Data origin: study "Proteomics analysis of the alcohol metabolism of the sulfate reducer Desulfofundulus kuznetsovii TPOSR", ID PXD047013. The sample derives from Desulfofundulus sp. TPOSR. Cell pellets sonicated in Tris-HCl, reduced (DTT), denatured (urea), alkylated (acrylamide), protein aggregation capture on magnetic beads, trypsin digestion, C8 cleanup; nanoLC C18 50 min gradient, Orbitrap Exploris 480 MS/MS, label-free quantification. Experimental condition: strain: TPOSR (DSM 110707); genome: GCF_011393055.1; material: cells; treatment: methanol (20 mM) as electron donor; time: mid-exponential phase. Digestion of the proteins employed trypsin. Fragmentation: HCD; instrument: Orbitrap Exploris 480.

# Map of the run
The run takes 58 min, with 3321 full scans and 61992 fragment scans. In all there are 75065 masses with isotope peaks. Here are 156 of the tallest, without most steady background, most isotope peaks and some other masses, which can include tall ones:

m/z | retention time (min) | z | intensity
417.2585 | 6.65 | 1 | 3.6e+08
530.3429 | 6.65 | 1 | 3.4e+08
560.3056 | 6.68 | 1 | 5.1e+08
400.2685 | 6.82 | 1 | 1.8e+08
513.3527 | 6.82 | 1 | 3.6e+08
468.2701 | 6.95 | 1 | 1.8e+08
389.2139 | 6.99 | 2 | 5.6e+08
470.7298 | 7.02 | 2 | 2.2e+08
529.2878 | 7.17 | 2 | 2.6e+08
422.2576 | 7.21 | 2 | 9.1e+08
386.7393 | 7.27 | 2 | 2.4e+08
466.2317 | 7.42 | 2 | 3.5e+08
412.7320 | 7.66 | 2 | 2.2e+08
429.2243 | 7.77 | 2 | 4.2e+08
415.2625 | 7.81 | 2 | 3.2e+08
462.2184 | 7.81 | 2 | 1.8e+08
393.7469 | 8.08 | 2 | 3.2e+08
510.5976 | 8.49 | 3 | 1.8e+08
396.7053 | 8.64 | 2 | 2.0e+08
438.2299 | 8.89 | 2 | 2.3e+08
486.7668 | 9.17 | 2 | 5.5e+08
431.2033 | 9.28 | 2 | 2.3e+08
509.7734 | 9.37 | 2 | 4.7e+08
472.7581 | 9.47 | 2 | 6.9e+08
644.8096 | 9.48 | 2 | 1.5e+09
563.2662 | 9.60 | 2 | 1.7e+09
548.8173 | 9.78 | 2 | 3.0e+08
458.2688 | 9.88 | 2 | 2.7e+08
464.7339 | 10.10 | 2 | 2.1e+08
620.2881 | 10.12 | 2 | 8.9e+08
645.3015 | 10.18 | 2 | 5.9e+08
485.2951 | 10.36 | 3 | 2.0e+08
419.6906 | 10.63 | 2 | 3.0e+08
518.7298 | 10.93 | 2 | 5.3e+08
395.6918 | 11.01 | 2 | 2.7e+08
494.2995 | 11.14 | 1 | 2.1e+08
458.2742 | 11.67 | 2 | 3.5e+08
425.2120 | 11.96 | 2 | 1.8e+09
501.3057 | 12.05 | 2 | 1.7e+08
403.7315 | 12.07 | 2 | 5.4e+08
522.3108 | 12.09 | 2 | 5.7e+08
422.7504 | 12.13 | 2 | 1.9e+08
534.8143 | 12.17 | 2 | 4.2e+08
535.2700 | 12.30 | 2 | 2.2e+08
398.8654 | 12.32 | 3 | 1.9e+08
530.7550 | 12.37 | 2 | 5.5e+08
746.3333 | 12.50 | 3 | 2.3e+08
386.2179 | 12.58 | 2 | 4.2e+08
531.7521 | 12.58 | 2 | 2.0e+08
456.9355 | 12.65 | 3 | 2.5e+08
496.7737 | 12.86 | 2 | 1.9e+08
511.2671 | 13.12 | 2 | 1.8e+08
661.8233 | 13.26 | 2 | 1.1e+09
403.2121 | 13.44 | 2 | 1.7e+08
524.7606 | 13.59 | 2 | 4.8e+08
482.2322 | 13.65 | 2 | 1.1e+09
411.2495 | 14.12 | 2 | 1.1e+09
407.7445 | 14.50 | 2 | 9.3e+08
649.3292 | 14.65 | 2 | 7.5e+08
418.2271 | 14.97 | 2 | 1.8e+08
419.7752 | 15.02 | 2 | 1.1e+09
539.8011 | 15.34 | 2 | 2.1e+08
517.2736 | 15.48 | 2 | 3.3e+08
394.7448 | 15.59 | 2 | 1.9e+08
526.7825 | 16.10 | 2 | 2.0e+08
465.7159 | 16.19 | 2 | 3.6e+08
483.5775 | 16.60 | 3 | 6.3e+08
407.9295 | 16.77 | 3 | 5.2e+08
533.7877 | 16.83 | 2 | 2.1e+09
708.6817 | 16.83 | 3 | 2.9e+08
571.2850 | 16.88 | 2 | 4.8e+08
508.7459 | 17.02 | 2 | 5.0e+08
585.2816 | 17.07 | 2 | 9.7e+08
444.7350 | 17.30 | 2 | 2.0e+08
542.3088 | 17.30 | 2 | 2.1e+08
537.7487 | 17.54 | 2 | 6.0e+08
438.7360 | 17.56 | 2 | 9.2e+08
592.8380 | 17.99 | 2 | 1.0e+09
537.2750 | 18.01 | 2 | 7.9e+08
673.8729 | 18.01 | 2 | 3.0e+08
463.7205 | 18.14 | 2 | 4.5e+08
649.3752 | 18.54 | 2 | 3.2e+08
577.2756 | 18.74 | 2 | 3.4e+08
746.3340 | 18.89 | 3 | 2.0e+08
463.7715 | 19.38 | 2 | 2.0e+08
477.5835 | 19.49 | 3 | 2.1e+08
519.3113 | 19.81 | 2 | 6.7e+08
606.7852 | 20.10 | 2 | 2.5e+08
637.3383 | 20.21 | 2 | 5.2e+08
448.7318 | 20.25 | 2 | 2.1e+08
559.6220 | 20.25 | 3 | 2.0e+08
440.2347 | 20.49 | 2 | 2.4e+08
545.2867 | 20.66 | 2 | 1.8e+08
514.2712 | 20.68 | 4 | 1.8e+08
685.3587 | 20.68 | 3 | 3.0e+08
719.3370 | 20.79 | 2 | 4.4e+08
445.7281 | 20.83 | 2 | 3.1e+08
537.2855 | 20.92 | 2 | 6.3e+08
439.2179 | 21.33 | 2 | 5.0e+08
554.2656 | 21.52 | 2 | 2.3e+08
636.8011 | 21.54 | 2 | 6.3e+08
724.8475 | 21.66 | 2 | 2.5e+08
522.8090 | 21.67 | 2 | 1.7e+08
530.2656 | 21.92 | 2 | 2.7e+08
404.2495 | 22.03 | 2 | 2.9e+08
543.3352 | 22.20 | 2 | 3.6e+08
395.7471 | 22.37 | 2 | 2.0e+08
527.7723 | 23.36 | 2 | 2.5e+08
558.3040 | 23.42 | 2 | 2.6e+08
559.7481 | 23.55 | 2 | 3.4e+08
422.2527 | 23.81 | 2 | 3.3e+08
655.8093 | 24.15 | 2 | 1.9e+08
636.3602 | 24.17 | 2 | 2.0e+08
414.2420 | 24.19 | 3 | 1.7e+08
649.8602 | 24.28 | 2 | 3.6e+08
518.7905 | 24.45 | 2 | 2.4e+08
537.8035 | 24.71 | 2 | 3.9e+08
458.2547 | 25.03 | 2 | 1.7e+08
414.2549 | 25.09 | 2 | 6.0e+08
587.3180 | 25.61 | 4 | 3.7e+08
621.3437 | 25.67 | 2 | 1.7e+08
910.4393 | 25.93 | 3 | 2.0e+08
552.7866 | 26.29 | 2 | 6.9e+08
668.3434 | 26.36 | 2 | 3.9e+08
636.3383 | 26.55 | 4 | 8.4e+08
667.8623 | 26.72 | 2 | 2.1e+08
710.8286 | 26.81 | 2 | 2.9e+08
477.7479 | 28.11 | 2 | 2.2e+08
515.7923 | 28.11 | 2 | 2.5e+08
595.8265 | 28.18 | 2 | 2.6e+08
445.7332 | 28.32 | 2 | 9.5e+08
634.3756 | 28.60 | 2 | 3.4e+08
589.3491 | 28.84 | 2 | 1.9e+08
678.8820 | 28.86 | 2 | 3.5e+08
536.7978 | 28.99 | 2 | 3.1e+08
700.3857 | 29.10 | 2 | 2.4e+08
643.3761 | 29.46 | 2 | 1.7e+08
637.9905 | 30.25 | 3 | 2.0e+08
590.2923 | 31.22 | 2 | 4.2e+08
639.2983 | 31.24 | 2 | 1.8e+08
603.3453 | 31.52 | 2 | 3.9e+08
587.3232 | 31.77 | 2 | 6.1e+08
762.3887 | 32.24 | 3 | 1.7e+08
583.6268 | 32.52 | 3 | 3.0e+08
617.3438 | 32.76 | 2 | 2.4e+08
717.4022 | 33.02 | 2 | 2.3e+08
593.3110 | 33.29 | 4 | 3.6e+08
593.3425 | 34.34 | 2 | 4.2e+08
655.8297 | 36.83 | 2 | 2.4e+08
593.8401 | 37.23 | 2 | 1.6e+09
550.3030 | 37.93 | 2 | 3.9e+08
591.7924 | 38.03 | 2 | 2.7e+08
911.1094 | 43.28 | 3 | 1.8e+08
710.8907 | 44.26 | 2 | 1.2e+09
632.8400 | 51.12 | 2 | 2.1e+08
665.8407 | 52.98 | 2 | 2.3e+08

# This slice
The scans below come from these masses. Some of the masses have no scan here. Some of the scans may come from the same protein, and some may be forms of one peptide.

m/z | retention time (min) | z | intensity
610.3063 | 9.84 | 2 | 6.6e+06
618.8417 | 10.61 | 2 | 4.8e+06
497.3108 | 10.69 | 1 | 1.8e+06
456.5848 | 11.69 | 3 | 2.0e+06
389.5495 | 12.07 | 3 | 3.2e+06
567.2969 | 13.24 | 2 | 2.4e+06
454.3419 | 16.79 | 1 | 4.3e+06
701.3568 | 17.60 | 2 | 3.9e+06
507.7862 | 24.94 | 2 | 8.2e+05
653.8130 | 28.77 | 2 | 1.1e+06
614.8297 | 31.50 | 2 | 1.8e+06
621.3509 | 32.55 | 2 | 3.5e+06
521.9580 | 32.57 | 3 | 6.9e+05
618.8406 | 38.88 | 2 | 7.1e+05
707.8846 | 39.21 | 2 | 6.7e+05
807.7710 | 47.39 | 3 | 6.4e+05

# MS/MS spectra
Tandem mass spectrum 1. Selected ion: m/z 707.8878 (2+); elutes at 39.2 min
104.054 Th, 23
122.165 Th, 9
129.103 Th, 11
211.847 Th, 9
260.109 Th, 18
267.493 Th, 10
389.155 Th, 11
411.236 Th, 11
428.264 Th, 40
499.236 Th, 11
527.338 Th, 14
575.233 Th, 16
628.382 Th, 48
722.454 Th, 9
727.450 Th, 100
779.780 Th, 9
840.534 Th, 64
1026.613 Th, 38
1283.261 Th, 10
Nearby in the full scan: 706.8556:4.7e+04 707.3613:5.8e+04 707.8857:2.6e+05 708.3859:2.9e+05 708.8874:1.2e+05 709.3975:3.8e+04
Likeliest peptide: AGMEWIVTVPGVR, probability 0.90
Protein: Bacillopeptidase F (SAMN02745219_03208, A0A1M6LPT4, Desulfofundulus thermosubterraneus)
Matched peaks: imm(M) at 104.05 | b3+ at 260.11 | b4+ at 389.16 | y4-NH3+ at 411.24 | y4+ at 428.26 | y5+ at 527.34 | b5+ at 575.23 | y6+ at 628.38 | y7+ at 727.45 | y8+ at 840.53 | y9+ at 1026.61

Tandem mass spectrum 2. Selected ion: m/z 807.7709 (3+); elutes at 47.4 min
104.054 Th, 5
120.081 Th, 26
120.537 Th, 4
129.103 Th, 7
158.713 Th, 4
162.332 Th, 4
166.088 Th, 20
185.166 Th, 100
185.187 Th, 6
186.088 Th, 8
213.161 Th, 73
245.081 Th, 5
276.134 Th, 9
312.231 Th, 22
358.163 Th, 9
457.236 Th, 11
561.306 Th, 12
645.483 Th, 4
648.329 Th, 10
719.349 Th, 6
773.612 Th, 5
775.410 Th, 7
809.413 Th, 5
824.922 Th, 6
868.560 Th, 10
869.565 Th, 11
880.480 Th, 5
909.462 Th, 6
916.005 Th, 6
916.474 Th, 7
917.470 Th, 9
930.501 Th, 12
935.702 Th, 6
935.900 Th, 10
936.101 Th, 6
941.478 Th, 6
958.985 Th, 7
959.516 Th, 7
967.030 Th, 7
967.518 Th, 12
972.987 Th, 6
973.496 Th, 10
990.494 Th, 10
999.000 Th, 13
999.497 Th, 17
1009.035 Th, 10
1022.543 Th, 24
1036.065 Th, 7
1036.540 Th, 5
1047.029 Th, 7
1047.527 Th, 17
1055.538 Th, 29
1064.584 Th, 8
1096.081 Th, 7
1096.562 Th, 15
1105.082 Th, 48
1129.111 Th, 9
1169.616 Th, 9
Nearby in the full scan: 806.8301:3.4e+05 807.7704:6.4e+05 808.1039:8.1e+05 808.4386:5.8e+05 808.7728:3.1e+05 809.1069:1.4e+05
Likeliest peptide: VIVLDEIQNLDHRLDSPLGQF, probability 0.99
Protein: DNA helicase HerA, contains HAS-barrel and ATPase domains (SAMN02745219_03189, A0A1M6LMF1, Desulfofundulus thermosubterraneus)
Matched peaks: imm(F) at 120.08 | y1+ at 166.09 | a2+ at 185.17 | internal GQ at 186.09 | b2+ at 213.16 | y2-H2O+ at 276.13 | b3+ at 312.23 | internal LDE at 358.16 | internal VLDE at 457.24 | y5+ at 561.31 | y6+ at 648.33 | y16++ at 941.48 | y17-NH3++ at 990.49 | y17++ at 999.00 | y17++ isotope at 999.50 | b18++ at 1036.07 | y18-NH3++ at 1047.03 | y18-NH3++ isotope at 1047.53 | y18++ at 1055.54 | b19++ at 1064.58 | y19-H2O++ at 1096.08 | y19-NH3++ at 1096.56 | y19++ at 1105.08 | y10+ at 1169.62

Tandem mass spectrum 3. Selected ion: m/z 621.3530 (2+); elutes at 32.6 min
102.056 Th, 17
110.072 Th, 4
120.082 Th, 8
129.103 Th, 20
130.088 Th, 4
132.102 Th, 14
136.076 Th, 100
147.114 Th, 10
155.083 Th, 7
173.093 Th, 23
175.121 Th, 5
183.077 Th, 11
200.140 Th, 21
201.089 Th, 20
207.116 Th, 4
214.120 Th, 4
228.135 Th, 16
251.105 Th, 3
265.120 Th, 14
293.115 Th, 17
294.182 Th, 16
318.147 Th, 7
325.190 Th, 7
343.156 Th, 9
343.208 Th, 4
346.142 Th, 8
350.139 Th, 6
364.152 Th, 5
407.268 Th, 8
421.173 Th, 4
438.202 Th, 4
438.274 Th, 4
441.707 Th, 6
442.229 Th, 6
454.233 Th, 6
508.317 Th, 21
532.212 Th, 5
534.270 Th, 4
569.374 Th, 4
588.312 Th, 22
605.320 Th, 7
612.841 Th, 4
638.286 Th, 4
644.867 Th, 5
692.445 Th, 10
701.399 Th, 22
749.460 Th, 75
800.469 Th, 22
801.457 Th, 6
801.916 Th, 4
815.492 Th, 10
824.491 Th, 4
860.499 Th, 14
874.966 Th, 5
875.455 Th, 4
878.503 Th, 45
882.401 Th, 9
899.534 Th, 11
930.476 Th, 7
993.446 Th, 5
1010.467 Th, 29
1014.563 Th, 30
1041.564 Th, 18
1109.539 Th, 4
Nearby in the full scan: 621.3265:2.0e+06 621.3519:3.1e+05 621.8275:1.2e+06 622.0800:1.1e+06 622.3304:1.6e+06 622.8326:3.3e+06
Likeliest peptide: NLDVVLGLENR, probability 0.99
Protein: Septum site-determining protein MinD (SAMN02745219_01489, A0A1M6FJB3, Desulfofundulus thermosubterraneus)
Matched peaks: imm(E) at 102.06 | y1+ at 175.12 | a2+ at 200.14 | b2+ at 228.14 | b4+ at 442.23 | y5+ at 588.31 | p-NH3++ at 612.84 | y6+ at 701.40 | y7+ at 800.47 | b8+ at 824.49 | y8+ at 899.53 | y9+ at 1014.56

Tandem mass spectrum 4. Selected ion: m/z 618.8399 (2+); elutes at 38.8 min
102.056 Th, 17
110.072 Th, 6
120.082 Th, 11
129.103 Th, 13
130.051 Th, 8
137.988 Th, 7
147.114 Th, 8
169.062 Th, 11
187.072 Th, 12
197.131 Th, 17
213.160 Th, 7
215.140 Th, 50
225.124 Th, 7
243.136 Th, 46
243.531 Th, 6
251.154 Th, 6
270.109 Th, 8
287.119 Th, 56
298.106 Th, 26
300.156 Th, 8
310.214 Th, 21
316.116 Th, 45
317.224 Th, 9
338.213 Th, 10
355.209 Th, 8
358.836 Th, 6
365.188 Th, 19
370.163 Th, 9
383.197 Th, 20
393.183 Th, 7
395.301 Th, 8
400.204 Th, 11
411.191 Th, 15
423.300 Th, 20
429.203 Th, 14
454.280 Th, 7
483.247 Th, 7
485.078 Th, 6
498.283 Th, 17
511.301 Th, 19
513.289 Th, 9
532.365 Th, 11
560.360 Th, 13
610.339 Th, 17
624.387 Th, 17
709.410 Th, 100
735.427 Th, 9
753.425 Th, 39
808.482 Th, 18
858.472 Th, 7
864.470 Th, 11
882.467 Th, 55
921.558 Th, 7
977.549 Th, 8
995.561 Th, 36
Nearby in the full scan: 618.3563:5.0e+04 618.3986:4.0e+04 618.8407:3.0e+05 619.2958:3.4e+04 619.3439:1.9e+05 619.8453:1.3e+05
Likeliest peptide: EGELVPVIIHM, probability 0.99
Protein: Bacillopeptidase F (SAMN02745219_03208, A0A1M6LPT4, Desulfofundulus thermosubterraneus)
Matched peaks: a1+ at 102.06 | imm(H) at 110.07 | b2-H2O+ at 169.06 | b2+ at 187.07 | y2+ at 287.12 | b3-H2O+ at 298.11 | internal GEL at 300.16 | internal LVP at 310.21 | b3+ at 316.12 | y6++ at 355.21 | y3+ at 400.20 | b4-H2O+ at 411.19 | internal PVII at 423.30 | b4+ at 429.20 | y4+ at 513.29 | internal PVIIH at 560.36 | y6+ at 709.41 | y7+ at 808.48 | y8+ at 921.56

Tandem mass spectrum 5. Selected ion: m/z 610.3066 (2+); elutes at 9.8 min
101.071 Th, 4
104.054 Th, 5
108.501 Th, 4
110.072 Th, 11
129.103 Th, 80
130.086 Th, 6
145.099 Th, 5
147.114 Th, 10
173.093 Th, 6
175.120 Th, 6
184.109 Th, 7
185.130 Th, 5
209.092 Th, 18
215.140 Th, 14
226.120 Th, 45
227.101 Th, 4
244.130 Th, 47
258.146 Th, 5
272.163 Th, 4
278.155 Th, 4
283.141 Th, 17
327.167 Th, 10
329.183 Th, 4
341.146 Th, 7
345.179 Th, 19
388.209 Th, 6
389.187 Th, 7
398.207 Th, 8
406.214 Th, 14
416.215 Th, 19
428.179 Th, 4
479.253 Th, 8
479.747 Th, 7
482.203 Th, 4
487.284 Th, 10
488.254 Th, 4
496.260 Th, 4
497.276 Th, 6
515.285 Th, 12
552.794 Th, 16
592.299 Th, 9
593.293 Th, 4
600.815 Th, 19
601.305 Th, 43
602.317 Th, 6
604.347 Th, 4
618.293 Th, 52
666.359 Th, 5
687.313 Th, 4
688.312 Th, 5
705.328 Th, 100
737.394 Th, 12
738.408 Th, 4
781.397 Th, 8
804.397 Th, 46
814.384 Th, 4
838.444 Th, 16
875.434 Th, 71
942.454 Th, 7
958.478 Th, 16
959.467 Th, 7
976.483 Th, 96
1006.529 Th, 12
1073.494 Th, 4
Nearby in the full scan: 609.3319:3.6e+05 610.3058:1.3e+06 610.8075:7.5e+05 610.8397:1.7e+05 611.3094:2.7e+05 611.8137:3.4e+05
Likeliest peptide: DKTAVSPDQMK, probability 0.99
Protein: Septum site-determining protein MinD (SAMN02745219_01489, A0A1M6FJB3, Desulfofundulus thermosubterraneus)
Matched peaks: imm(Q) at 101.07 | imm(M) at 104.05 | y1-H2O+ at 129.10 | y1-NH3+ at 130.09 | internal TA-CO at 145.10 | y1+ at 147.11 | internal TA at 173.09 | b2-H2O+ at 226.12 | b2-NH3+ at 227.10 | b2+ at 244.13 | b5++ at 258.15 | internal TAV at 272.16 | y2+ at 278.16 | b3-H2O+ at 327.17 | internal PDQ at 341.15 | b3+ at 345.18 | y3-NH3+ at 389.19 | b4-H2O+ at 398.21 | y3+ at 406.21 | b4+ at 416.22 | internal SPDQ at 428.18 | b5-H2O+ at 497.28 | b5+ at 515.29 | y10++ at 552.79 | p-H2O++ at 601.31 | b6+ at 602.32 | y5+ at 618.29 | y6-H2O+ at 687.31 | y6+ at 705.33 | y7+ at 804.40 | y8+ at 875.43 | b9+ at 942.45 | y9-H2O+ at 958.48 | y9+ at 976.48 | b10+ at 1073.49

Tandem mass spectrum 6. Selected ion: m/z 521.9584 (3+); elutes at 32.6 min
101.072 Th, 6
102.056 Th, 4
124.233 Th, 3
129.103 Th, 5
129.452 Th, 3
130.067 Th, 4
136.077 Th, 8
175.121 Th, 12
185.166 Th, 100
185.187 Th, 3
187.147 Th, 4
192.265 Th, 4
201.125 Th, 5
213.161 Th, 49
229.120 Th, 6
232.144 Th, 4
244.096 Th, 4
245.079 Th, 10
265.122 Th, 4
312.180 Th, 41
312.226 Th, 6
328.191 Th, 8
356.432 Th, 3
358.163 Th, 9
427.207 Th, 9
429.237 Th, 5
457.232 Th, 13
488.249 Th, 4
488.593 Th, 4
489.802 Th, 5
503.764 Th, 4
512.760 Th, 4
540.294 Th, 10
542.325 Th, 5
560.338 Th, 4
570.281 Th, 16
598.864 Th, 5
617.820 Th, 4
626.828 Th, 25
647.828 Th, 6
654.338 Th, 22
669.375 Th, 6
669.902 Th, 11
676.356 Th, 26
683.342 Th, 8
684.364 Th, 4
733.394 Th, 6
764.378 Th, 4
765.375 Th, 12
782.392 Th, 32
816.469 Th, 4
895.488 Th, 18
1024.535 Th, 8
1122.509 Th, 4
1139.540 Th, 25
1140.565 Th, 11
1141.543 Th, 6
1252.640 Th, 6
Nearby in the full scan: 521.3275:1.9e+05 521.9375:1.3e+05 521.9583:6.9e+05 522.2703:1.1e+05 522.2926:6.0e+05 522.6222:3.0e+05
Compared with scan 2, this peptide measures about 857.44 Da lighter. Recurring here: scan 2's b2+ and b3+. Shifted by that mass, divided by the ion's charge: scan 2's y10+ to 312.18 (y2+ here), y16++ to 512.76 (y8++ here), y17++ to 570.28 (y9++ here), y18++ to 626.83 (y10++ here), y19++ to 676.36 (y11++ here).
Likeliest peptide: VIVLDEIQNLDHR, probability 0.99
Protein: DNA helicase HerA, contains HAS-barrel and ATPase domains (SAMN02745219_03189, A0A1M6LMF1, Desulfofundulus thermosubterraneus)
Matched peaks: imm(Q) at 101.07 | imm(E) at 102.06 | y1+ at 175.12 | a2+ at 185.17 | internal LD-CO at 201.13 | b2+ at 213.16 | internal LD at 229.12 | internal DE at 245.08 | y2+ at 312.18 | b3+ at 312.23 | internal VLD at 328.19 | internal LDE at 358.16 | y3+ at 427.21 | internal VLDE at 457.23 | y8-H2O++ at 503.76 | y8++ at 512.76 | y4+ at 540.29 | y9++ at 570.28 | y10-H2O++ at 617.82 | y10++ at 626.83 | y5+ at 654.34 | b6+ at 669.38 | y11++ at 676.36 | y6-H2O+ at 764.38 | y6-NH3+ at 765.38 | y6+ at 782.39 | y7+ at 895.49 | y8+ at 1024.54 | y9-NH3+ at 1122.51 | y9+ at 1139.54 | y10+ at 1252.64

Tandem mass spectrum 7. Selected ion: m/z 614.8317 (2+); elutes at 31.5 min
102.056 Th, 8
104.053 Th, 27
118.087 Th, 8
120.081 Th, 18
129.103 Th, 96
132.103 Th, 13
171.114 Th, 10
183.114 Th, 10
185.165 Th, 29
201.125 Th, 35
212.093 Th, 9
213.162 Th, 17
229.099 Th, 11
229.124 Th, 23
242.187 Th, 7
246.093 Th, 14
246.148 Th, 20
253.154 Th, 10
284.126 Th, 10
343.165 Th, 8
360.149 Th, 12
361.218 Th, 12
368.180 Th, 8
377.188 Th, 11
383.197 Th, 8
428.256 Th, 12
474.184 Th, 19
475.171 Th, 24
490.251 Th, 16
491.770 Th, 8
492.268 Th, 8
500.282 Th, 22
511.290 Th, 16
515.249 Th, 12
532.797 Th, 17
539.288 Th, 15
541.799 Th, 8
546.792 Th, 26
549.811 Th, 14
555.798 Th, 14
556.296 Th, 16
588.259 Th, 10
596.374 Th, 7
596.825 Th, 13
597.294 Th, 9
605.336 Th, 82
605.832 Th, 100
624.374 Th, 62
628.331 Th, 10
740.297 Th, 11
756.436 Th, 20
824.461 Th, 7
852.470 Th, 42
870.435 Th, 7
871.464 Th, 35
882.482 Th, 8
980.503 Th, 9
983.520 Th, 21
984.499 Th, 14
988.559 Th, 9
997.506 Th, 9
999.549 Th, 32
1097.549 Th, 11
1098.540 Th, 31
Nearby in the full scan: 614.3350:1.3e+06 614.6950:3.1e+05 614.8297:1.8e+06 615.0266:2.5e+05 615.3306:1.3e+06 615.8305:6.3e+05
Likeliest peptide: IKGEPVPMMNL, probability 0.99
Protein: a variant or close relative of Septum site-determining protein MinD (SAMN02745219_01489, A0A1M6FJB3, Desulfofundulus thermosubterraneus)
Matched peaks: imm(E) at 102.06 | imm(M) at 104.05 | y1+ at 132.10 | y2-NH3+ at 229.12 | b2+ at 242.19 | y2+ at 246.15 | internal GEP at 284.13 | b7++ at 361.22 | y3+ at 377.19 | internal GEPV at 383.20 | b4+ at 428.26 | internal PMMN at 474.18 | b9++ at 492.27 | y5-NH3+ at 588.26 | p-H2O++ at 605.83 | b6+ at 624.37 | b8+ at 852.47 | b9+ at 983.52 | b10+ at 1097.55 | y10-NH3+ at 1098.54

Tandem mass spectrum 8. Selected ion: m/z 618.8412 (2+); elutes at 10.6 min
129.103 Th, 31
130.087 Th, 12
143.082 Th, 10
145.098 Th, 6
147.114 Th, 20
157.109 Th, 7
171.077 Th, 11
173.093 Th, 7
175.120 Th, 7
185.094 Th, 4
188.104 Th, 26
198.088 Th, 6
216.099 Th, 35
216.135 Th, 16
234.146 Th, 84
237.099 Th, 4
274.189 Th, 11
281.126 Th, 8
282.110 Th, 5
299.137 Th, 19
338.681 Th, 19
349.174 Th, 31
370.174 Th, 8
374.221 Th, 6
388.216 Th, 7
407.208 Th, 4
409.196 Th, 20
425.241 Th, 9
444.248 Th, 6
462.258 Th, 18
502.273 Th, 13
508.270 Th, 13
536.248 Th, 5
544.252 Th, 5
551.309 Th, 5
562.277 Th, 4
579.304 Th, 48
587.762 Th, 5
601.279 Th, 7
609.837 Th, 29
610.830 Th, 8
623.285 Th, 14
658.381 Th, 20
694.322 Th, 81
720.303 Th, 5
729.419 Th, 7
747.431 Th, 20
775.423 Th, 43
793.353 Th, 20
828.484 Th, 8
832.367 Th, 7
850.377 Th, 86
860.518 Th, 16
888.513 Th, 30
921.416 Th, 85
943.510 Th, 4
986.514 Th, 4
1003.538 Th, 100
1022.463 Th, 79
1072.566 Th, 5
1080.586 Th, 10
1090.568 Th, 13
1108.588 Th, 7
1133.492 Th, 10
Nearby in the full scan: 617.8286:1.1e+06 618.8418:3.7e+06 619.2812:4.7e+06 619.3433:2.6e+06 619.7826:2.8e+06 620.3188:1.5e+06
Likeliest peptide: RHDVAPVLDSK, probability 0.99
Protein: Bacillopeptidase F (SAMN02745219_03208, A0A1M6LPT4, Desulfofundulus thermosubterraneus)
Matched peaks: y1-H2O+ at 129.10 | y1-NH3+ at 130.09 | y1+ at 147.11 | y2-H2O+ at 216.14 | y2+ at 234.15 | b6++ at 338.68 | y3+ at 349.17 | b7++ at 388.22 | b3+ at 409.20 | internal PVLD at 425.24 | y4-H2O+ at 444.25 | y4+ at 462.26 | b9++ at 502.27 | b4+ at 508.27 | a5+ at 551.31 | b5-NH3+ at 562.28 | b5+ at 579.30 | p-H2O++ at 609.84 | y6+ at 658.38 | y7+ at 729.42 | a7+ at 747.43 | b7+ at 775.42 | y8+ at 828.48 | a8+ at 860.52 | b8+ at 888.51 | y9+ at 943.51 | b9-NH3+ at 986.51 | b9+ at 1003.54 | b10-H2O+ at 1072.57 | y10+ at 1080.59 | b10+ at 1090.57

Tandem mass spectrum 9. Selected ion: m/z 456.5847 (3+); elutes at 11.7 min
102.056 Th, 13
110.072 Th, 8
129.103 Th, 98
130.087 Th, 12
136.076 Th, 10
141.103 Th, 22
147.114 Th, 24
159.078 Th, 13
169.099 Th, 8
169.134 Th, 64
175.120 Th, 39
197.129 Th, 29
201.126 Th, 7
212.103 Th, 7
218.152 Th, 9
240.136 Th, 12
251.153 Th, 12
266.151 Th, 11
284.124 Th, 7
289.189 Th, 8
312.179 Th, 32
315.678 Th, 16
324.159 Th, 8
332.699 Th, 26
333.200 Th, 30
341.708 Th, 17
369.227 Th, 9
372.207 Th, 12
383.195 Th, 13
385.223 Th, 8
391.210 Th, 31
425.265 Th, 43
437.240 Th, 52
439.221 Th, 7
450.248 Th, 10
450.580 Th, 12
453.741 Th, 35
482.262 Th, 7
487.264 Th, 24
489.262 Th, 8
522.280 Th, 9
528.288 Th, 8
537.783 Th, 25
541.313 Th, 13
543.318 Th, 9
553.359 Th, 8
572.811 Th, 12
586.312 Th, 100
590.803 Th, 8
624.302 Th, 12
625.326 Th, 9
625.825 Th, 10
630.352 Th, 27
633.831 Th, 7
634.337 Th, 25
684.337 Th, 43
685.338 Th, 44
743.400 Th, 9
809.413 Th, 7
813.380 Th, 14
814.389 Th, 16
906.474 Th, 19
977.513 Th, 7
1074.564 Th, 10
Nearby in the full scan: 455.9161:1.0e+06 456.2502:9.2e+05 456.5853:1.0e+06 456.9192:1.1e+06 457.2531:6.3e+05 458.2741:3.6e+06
Likeliest peptide: PVPPAPGKGYDAAK, probability 0.99
Protein: Bacillopeptidase F (SAMN02745219_03208, A0A1M6LPT4, Desulfofundulus thermosubterraneus)
Matched peaks: y1-H2O+ at 129.10 | y1-NH3+ at 130.09 | imm(Y) at 136.08 | y1+ at 147.11 | a2+ at 169.13 | b2+ at 197.13 | y2-NH3+ at 201.13 | y2+ at 218.15 | internal PPA at 266.15 | y3+ at 289.19 | y12+++ at 391.21 | p-H2O+++ at 450.58 | y9++ at 453.74 | y10++ at 489.26 | y11++ at 537.78 | b6-H2O+ at 541.31 | y12++ at 586.31 | y6+ at 624.30 | y8+ at 809.41 | y9+ at 906.47 | y10+ at 977.51 | y11+ at 1074.56

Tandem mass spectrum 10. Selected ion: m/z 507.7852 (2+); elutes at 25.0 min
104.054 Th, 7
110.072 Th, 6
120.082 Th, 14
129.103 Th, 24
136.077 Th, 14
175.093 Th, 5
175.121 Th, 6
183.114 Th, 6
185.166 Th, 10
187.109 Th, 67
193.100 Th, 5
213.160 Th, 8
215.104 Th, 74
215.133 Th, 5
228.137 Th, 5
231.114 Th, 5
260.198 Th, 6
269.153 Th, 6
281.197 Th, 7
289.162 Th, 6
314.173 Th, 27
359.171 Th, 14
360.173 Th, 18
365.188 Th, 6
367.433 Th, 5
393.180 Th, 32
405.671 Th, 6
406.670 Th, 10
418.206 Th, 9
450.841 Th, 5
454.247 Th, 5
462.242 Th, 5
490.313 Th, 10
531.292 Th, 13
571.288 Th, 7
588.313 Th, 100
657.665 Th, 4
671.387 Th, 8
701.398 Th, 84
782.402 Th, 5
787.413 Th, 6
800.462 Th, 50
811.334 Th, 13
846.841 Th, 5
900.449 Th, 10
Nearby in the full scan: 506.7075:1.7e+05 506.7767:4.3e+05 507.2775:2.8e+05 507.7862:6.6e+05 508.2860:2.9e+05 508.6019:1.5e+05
Against scan 3, this peptide measures about 227.14 Da lighter. The peaks in common include scan 3's y1+, y5+, y6+ and y7+.
Likeliest peptide: DVVLGLENR, probability 0.99
Protein: Septum site-determining protein MinD (SAMN02745219_01489, A0A1M6FJB3, Desulfofundulus thermosubterraneus)
Matched peaks: y1+ at 175.12 | internal VL-CO at 185.17 | a2+ at 187.11 | internal VL at 213.16 | b2+ at 215.10 | y2+ at 289.16 | b3+ at 314.17 | y3+ at 418.21 | y4+ at 531.29 | y5-NH3+ at 571.29 | y5+ at 588.31 | y6+ at 701.40 | y7+ at 800.46

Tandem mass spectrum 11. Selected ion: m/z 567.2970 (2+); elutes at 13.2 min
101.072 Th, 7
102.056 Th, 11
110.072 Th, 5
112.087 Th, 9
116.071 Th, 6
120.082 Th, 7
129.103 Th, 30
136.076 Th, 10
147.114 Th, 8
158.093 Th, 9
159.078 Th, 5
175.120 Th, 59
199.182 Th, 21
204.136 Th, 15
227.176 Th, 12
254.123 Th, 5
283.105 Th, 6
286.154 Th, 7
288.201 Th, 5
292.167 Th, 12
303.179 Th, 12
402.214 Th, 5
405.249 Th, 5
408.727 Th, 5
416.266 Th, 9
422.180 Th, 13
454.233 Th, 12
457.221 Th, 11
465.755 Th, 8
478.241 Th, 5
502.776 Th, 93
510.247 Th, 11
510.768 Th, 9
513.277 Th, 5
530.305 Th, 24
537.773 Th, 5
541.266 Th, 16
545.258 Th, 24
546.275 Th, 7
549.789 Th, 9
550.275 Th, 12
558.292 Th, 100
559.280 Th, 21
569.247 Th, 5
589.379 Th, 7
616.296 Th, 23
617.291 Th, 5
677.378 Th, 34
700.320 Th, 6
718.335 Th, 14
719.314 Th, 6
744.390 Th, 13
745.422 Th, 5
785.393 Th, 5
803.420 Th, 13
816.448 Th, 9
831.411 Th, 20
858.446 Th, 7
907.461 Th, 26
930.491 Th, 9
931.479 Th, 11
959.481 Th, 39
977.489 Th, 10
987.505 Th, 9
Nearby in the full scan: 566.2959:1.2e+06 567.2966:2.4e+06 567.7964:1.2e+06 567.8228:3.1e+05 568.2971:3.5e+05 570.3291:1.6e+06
Likeliest peptide: EGNRFNLQR, probability 0.99
Protein: DNA helicase HerA, contains HAS-barrel and ATPase domains (SAMN02745219_03189, A0A1M6LMF1, Desulfofundulus thermosubterraneus)
Matched peaks: imm(Q) at 101.07 | a1+ at 102.06 | imm(R-NH3) at 112.09 | imm(F) at 120.08 | y1-NH3+ at 158.09 | a2+ at 159.08 | y1+ at 175.12 | b3-H2O+ at 283.11 | y2-NH3+ at 286.15 | y2+ at 303.18 | y6-NH3++ at 408.73 | y3+ at 416.27 | b4+ at 457.22 | y7-NH3++ at 465.76 | y8++ at 502.78 | y4-NH3+ at 513.28 | y4+ at 530.31 | p-H2O++ at 558.29 | y5+ at 677.38 | b6-H2O+ at 700.32 | b6+ at 718.34 | a7+ at 803.42 | y6-NH3+ at 816.45 | b7+ at 831.41 | y7-NH3+ at 930.49 | a8+ at 931.48 | b8+ at 959.48 | y8-NH3+ at 987.51
Likely co-fragmented peptide: LLYKAPEDGK (2+), giving y1+ at 147.11 | y2+ at 204.14 | b2+ at 227.18 | y5+ at 545.26 | b5+ at 589.38 | y6+ at 616.30 | y7+ at 744.39 | y8+ at 907.46

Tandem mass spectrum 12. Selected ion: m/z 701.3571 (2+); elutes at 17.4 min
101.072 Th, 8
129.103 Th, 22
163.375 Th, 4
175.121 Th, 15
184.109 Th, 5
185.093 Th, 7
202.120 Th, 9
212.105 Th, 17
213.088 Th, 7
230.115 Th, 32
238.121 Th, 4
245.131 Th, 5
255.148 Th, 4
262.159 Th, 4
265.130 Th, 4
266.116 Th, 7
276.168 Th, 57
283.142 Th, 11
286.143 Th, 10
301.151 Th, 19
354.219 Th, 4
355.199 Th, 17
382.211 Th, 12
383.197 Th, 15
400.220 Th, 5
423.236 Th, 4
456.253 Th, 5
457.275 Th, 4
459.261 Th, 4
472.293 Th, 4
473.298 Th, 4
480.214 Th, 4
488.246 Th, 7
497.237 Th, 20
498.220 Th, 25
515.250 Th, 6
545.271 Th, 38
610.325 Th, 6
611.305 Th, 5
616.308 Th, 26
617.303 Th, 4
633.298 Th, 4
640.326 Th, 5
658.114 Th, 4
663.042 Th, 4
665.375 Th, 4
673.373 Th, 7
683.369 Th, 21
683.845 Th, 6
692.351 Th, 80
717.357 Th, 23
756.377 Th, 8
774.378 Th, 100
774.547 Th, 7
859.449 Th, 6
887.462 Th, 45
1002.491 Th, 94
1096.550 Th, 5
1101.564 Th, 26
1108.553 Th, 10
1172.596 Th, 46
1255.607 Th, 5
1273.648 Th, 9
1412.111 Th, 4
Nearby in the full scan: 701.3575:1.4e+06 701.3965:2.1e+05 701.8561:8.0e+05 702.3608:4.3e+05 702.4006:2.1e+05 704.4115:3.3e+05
Likeliest peptide: QTAVDLGTAGPDTR, probability 0.99
Protein: Bacillopeptidase F (SAMN02745219_03208, A0A1M6LPT4, Desulfofundulus thermosubterraneus)
Matched peaks: a1+ at 101.07 | y1+ at 175.12 | a2+ at 202.12 | b2-H2O+ at 212.11 | b2-NH3+ at 213.09 | b2+ at 230.12 | y2+ at 276.17 | b3-H2O+ at 283.14 | internal AVD at 286.14 | b3+ at 301.15 | b4-H2O+ at 382.21 | b4-NH3+ at 383.20 | b4+ at 400.22 | y4+ at 488.25 | b5-H2O+ at 497.24 | b5-NH3+ at 498.22 | b5+ at 515.25 | y5+ at 545.27 | b6-H2O+ at 610.33 | b6-NH3+ at 611.31 | y6+ at 616.31 | p-H2O++ at 692.35 | y7+ at 717.36 | y8+ at 774.38 | y9+ at 887.46 | y10+ at 1002.49 | y11+ at 1101.56 | y12+ at 1172.60 | y13+ at 1273.65

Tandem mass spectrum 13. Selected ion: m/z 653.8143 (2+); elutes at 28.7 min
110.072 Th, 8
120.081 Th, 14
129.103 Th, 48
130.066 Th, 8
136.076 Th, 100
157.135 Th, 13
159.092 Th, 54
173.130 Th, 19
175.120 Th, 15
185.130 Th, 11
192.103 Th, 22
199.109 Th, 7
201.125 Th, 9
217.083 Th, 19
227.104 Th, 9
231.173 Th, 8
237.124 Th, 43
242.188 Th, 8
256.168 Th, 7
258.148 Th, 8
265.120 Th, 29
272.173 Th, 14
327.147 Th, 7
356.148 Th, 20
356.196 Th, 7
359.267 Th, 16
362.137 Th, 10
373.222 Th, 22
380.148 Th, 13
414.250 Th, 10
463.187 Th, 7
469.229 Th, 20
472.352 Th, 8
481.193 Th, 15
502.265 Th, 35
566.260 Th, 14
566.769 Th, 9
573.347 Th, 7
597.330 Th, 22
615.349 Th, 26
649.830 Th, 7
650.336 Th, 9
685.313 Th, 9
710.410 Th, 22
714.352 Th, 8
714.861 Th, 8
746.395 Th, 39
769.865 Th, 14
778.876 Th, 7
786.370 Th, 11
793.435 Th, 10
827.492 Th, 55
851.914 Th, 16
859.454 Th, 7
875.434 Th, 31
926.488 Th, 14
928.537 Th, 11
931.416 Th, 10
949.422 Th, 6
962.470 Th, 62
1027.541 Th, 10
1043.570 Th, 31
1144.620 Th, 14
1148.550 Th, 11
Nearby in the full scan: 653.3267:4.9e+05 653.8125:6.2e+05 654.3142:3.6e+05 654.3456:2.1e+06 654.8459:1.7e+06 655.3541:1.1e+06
Likeliest peptide: GTWSEMIEPTR, probability 0.99
Protein: Bacillopeptidase F (SAMN02745219_03208, A0A1M6LPT4, Desulfofundulus thermosubterraneus)
Matched peaks: imm(W) at 159.09 | y1+ at 175.12 | b3-H2O+ at 327.15 | y3-NH3+ at 356.20 | y3+ at 373.22 | y4+ at 502.27 | y9-NH3++ at 566.26 | y5+ at 615.35 | y6+ at 746.40 | y7+ at 875.43 | y8+ at 962.47 | y9+ at 1148.55

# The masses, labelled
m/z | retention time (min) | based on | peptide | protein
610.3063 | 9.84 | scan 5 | DKTAVSPDQMK | Septum site-determining protein MinD (A0A1M6FJB3)
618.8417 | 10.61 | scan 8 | RHDVAPVLDSK | Bacillopeptidase F (A0A1M6LPT4)
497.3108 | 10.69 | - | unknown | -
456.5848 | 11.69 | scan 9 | PVPPAPGKGYDAAK | Bacillopeptidase F (A0A1M6LPT4)
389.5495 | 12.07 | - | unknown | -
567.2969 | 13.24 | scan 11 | EGNRFNLQR | DNA helicase HerA, contains HAS-barrel and ATPase domains (A0A1M6LMF1)
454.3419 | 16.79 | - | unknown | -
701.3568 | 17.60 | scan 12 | QTAVDLGTAGPDTR | Bacillopeptidase F (A0A1M6LPT4)
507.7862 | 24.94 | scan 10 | DVVLGLENR | Septum site-determining protein MinD (A0A1M6FJB3)
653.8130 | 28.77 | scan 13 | GTWSEMIEPTR | Bacillopeptidase F (A0A1M6LPT4)
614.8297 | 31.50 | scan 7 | IKGEPVPMMNL | a variant or close relative of Septum site-determining protein MinD (A0A1M6FJB3)
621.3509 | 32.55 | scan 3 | NLDVVLGLENR | Septum site-determining protein MinD (A0A1M6FJB3)
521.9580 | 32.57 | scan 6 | VIVLDEIQNLDHR | DNA helicase HerA, contains HAS-barrel and ATPase domains (A0A1M6LMF1)
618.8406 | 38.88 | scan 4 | EGELVPVIIHM | Bacillopeptidase F (A0A1M6LPT4)
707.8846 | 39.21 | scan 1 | AGMEWIVTVPGVR | Bacillopeptidase F (A0A1M6LPT4)
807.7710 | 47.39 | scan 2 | VIVLDEIQNLDHRLDSPLGQF | DNA helicase HerA, contains HAS-barrel and ATPase domains (A0A1M6LMF1)

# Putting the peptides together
- Scans 1, 4, 8, 9, 12 and 13: 6 peptides of Bacillopeptidase F (SAMN02745219_03208, A0A1M6LPT4, Desulfofundulus thermosubterraneus). These scans cover residues 34-47, 55-65, 75-85, 357-369, 379-389 and 510-523 of its 1304 residues.
- Scans 2, 6 and 11: 3 peptides of DNA helicase HerA, contains HAS-barrel and ATPase domains (SAMN02745219_03189, A0A1M6LMF1, Desulfofundulus thermosubterraneus). These scans cover residues 163-171 and 264-284 of its 390 residues.
- Scans 3, 5, 7 and 10: 4 peptides of Septum site-determining protein MinD (SAMN02745219_01489, A0A1M6FJB3, Desulfofundulus thermosubterraneus) or of its close relatives.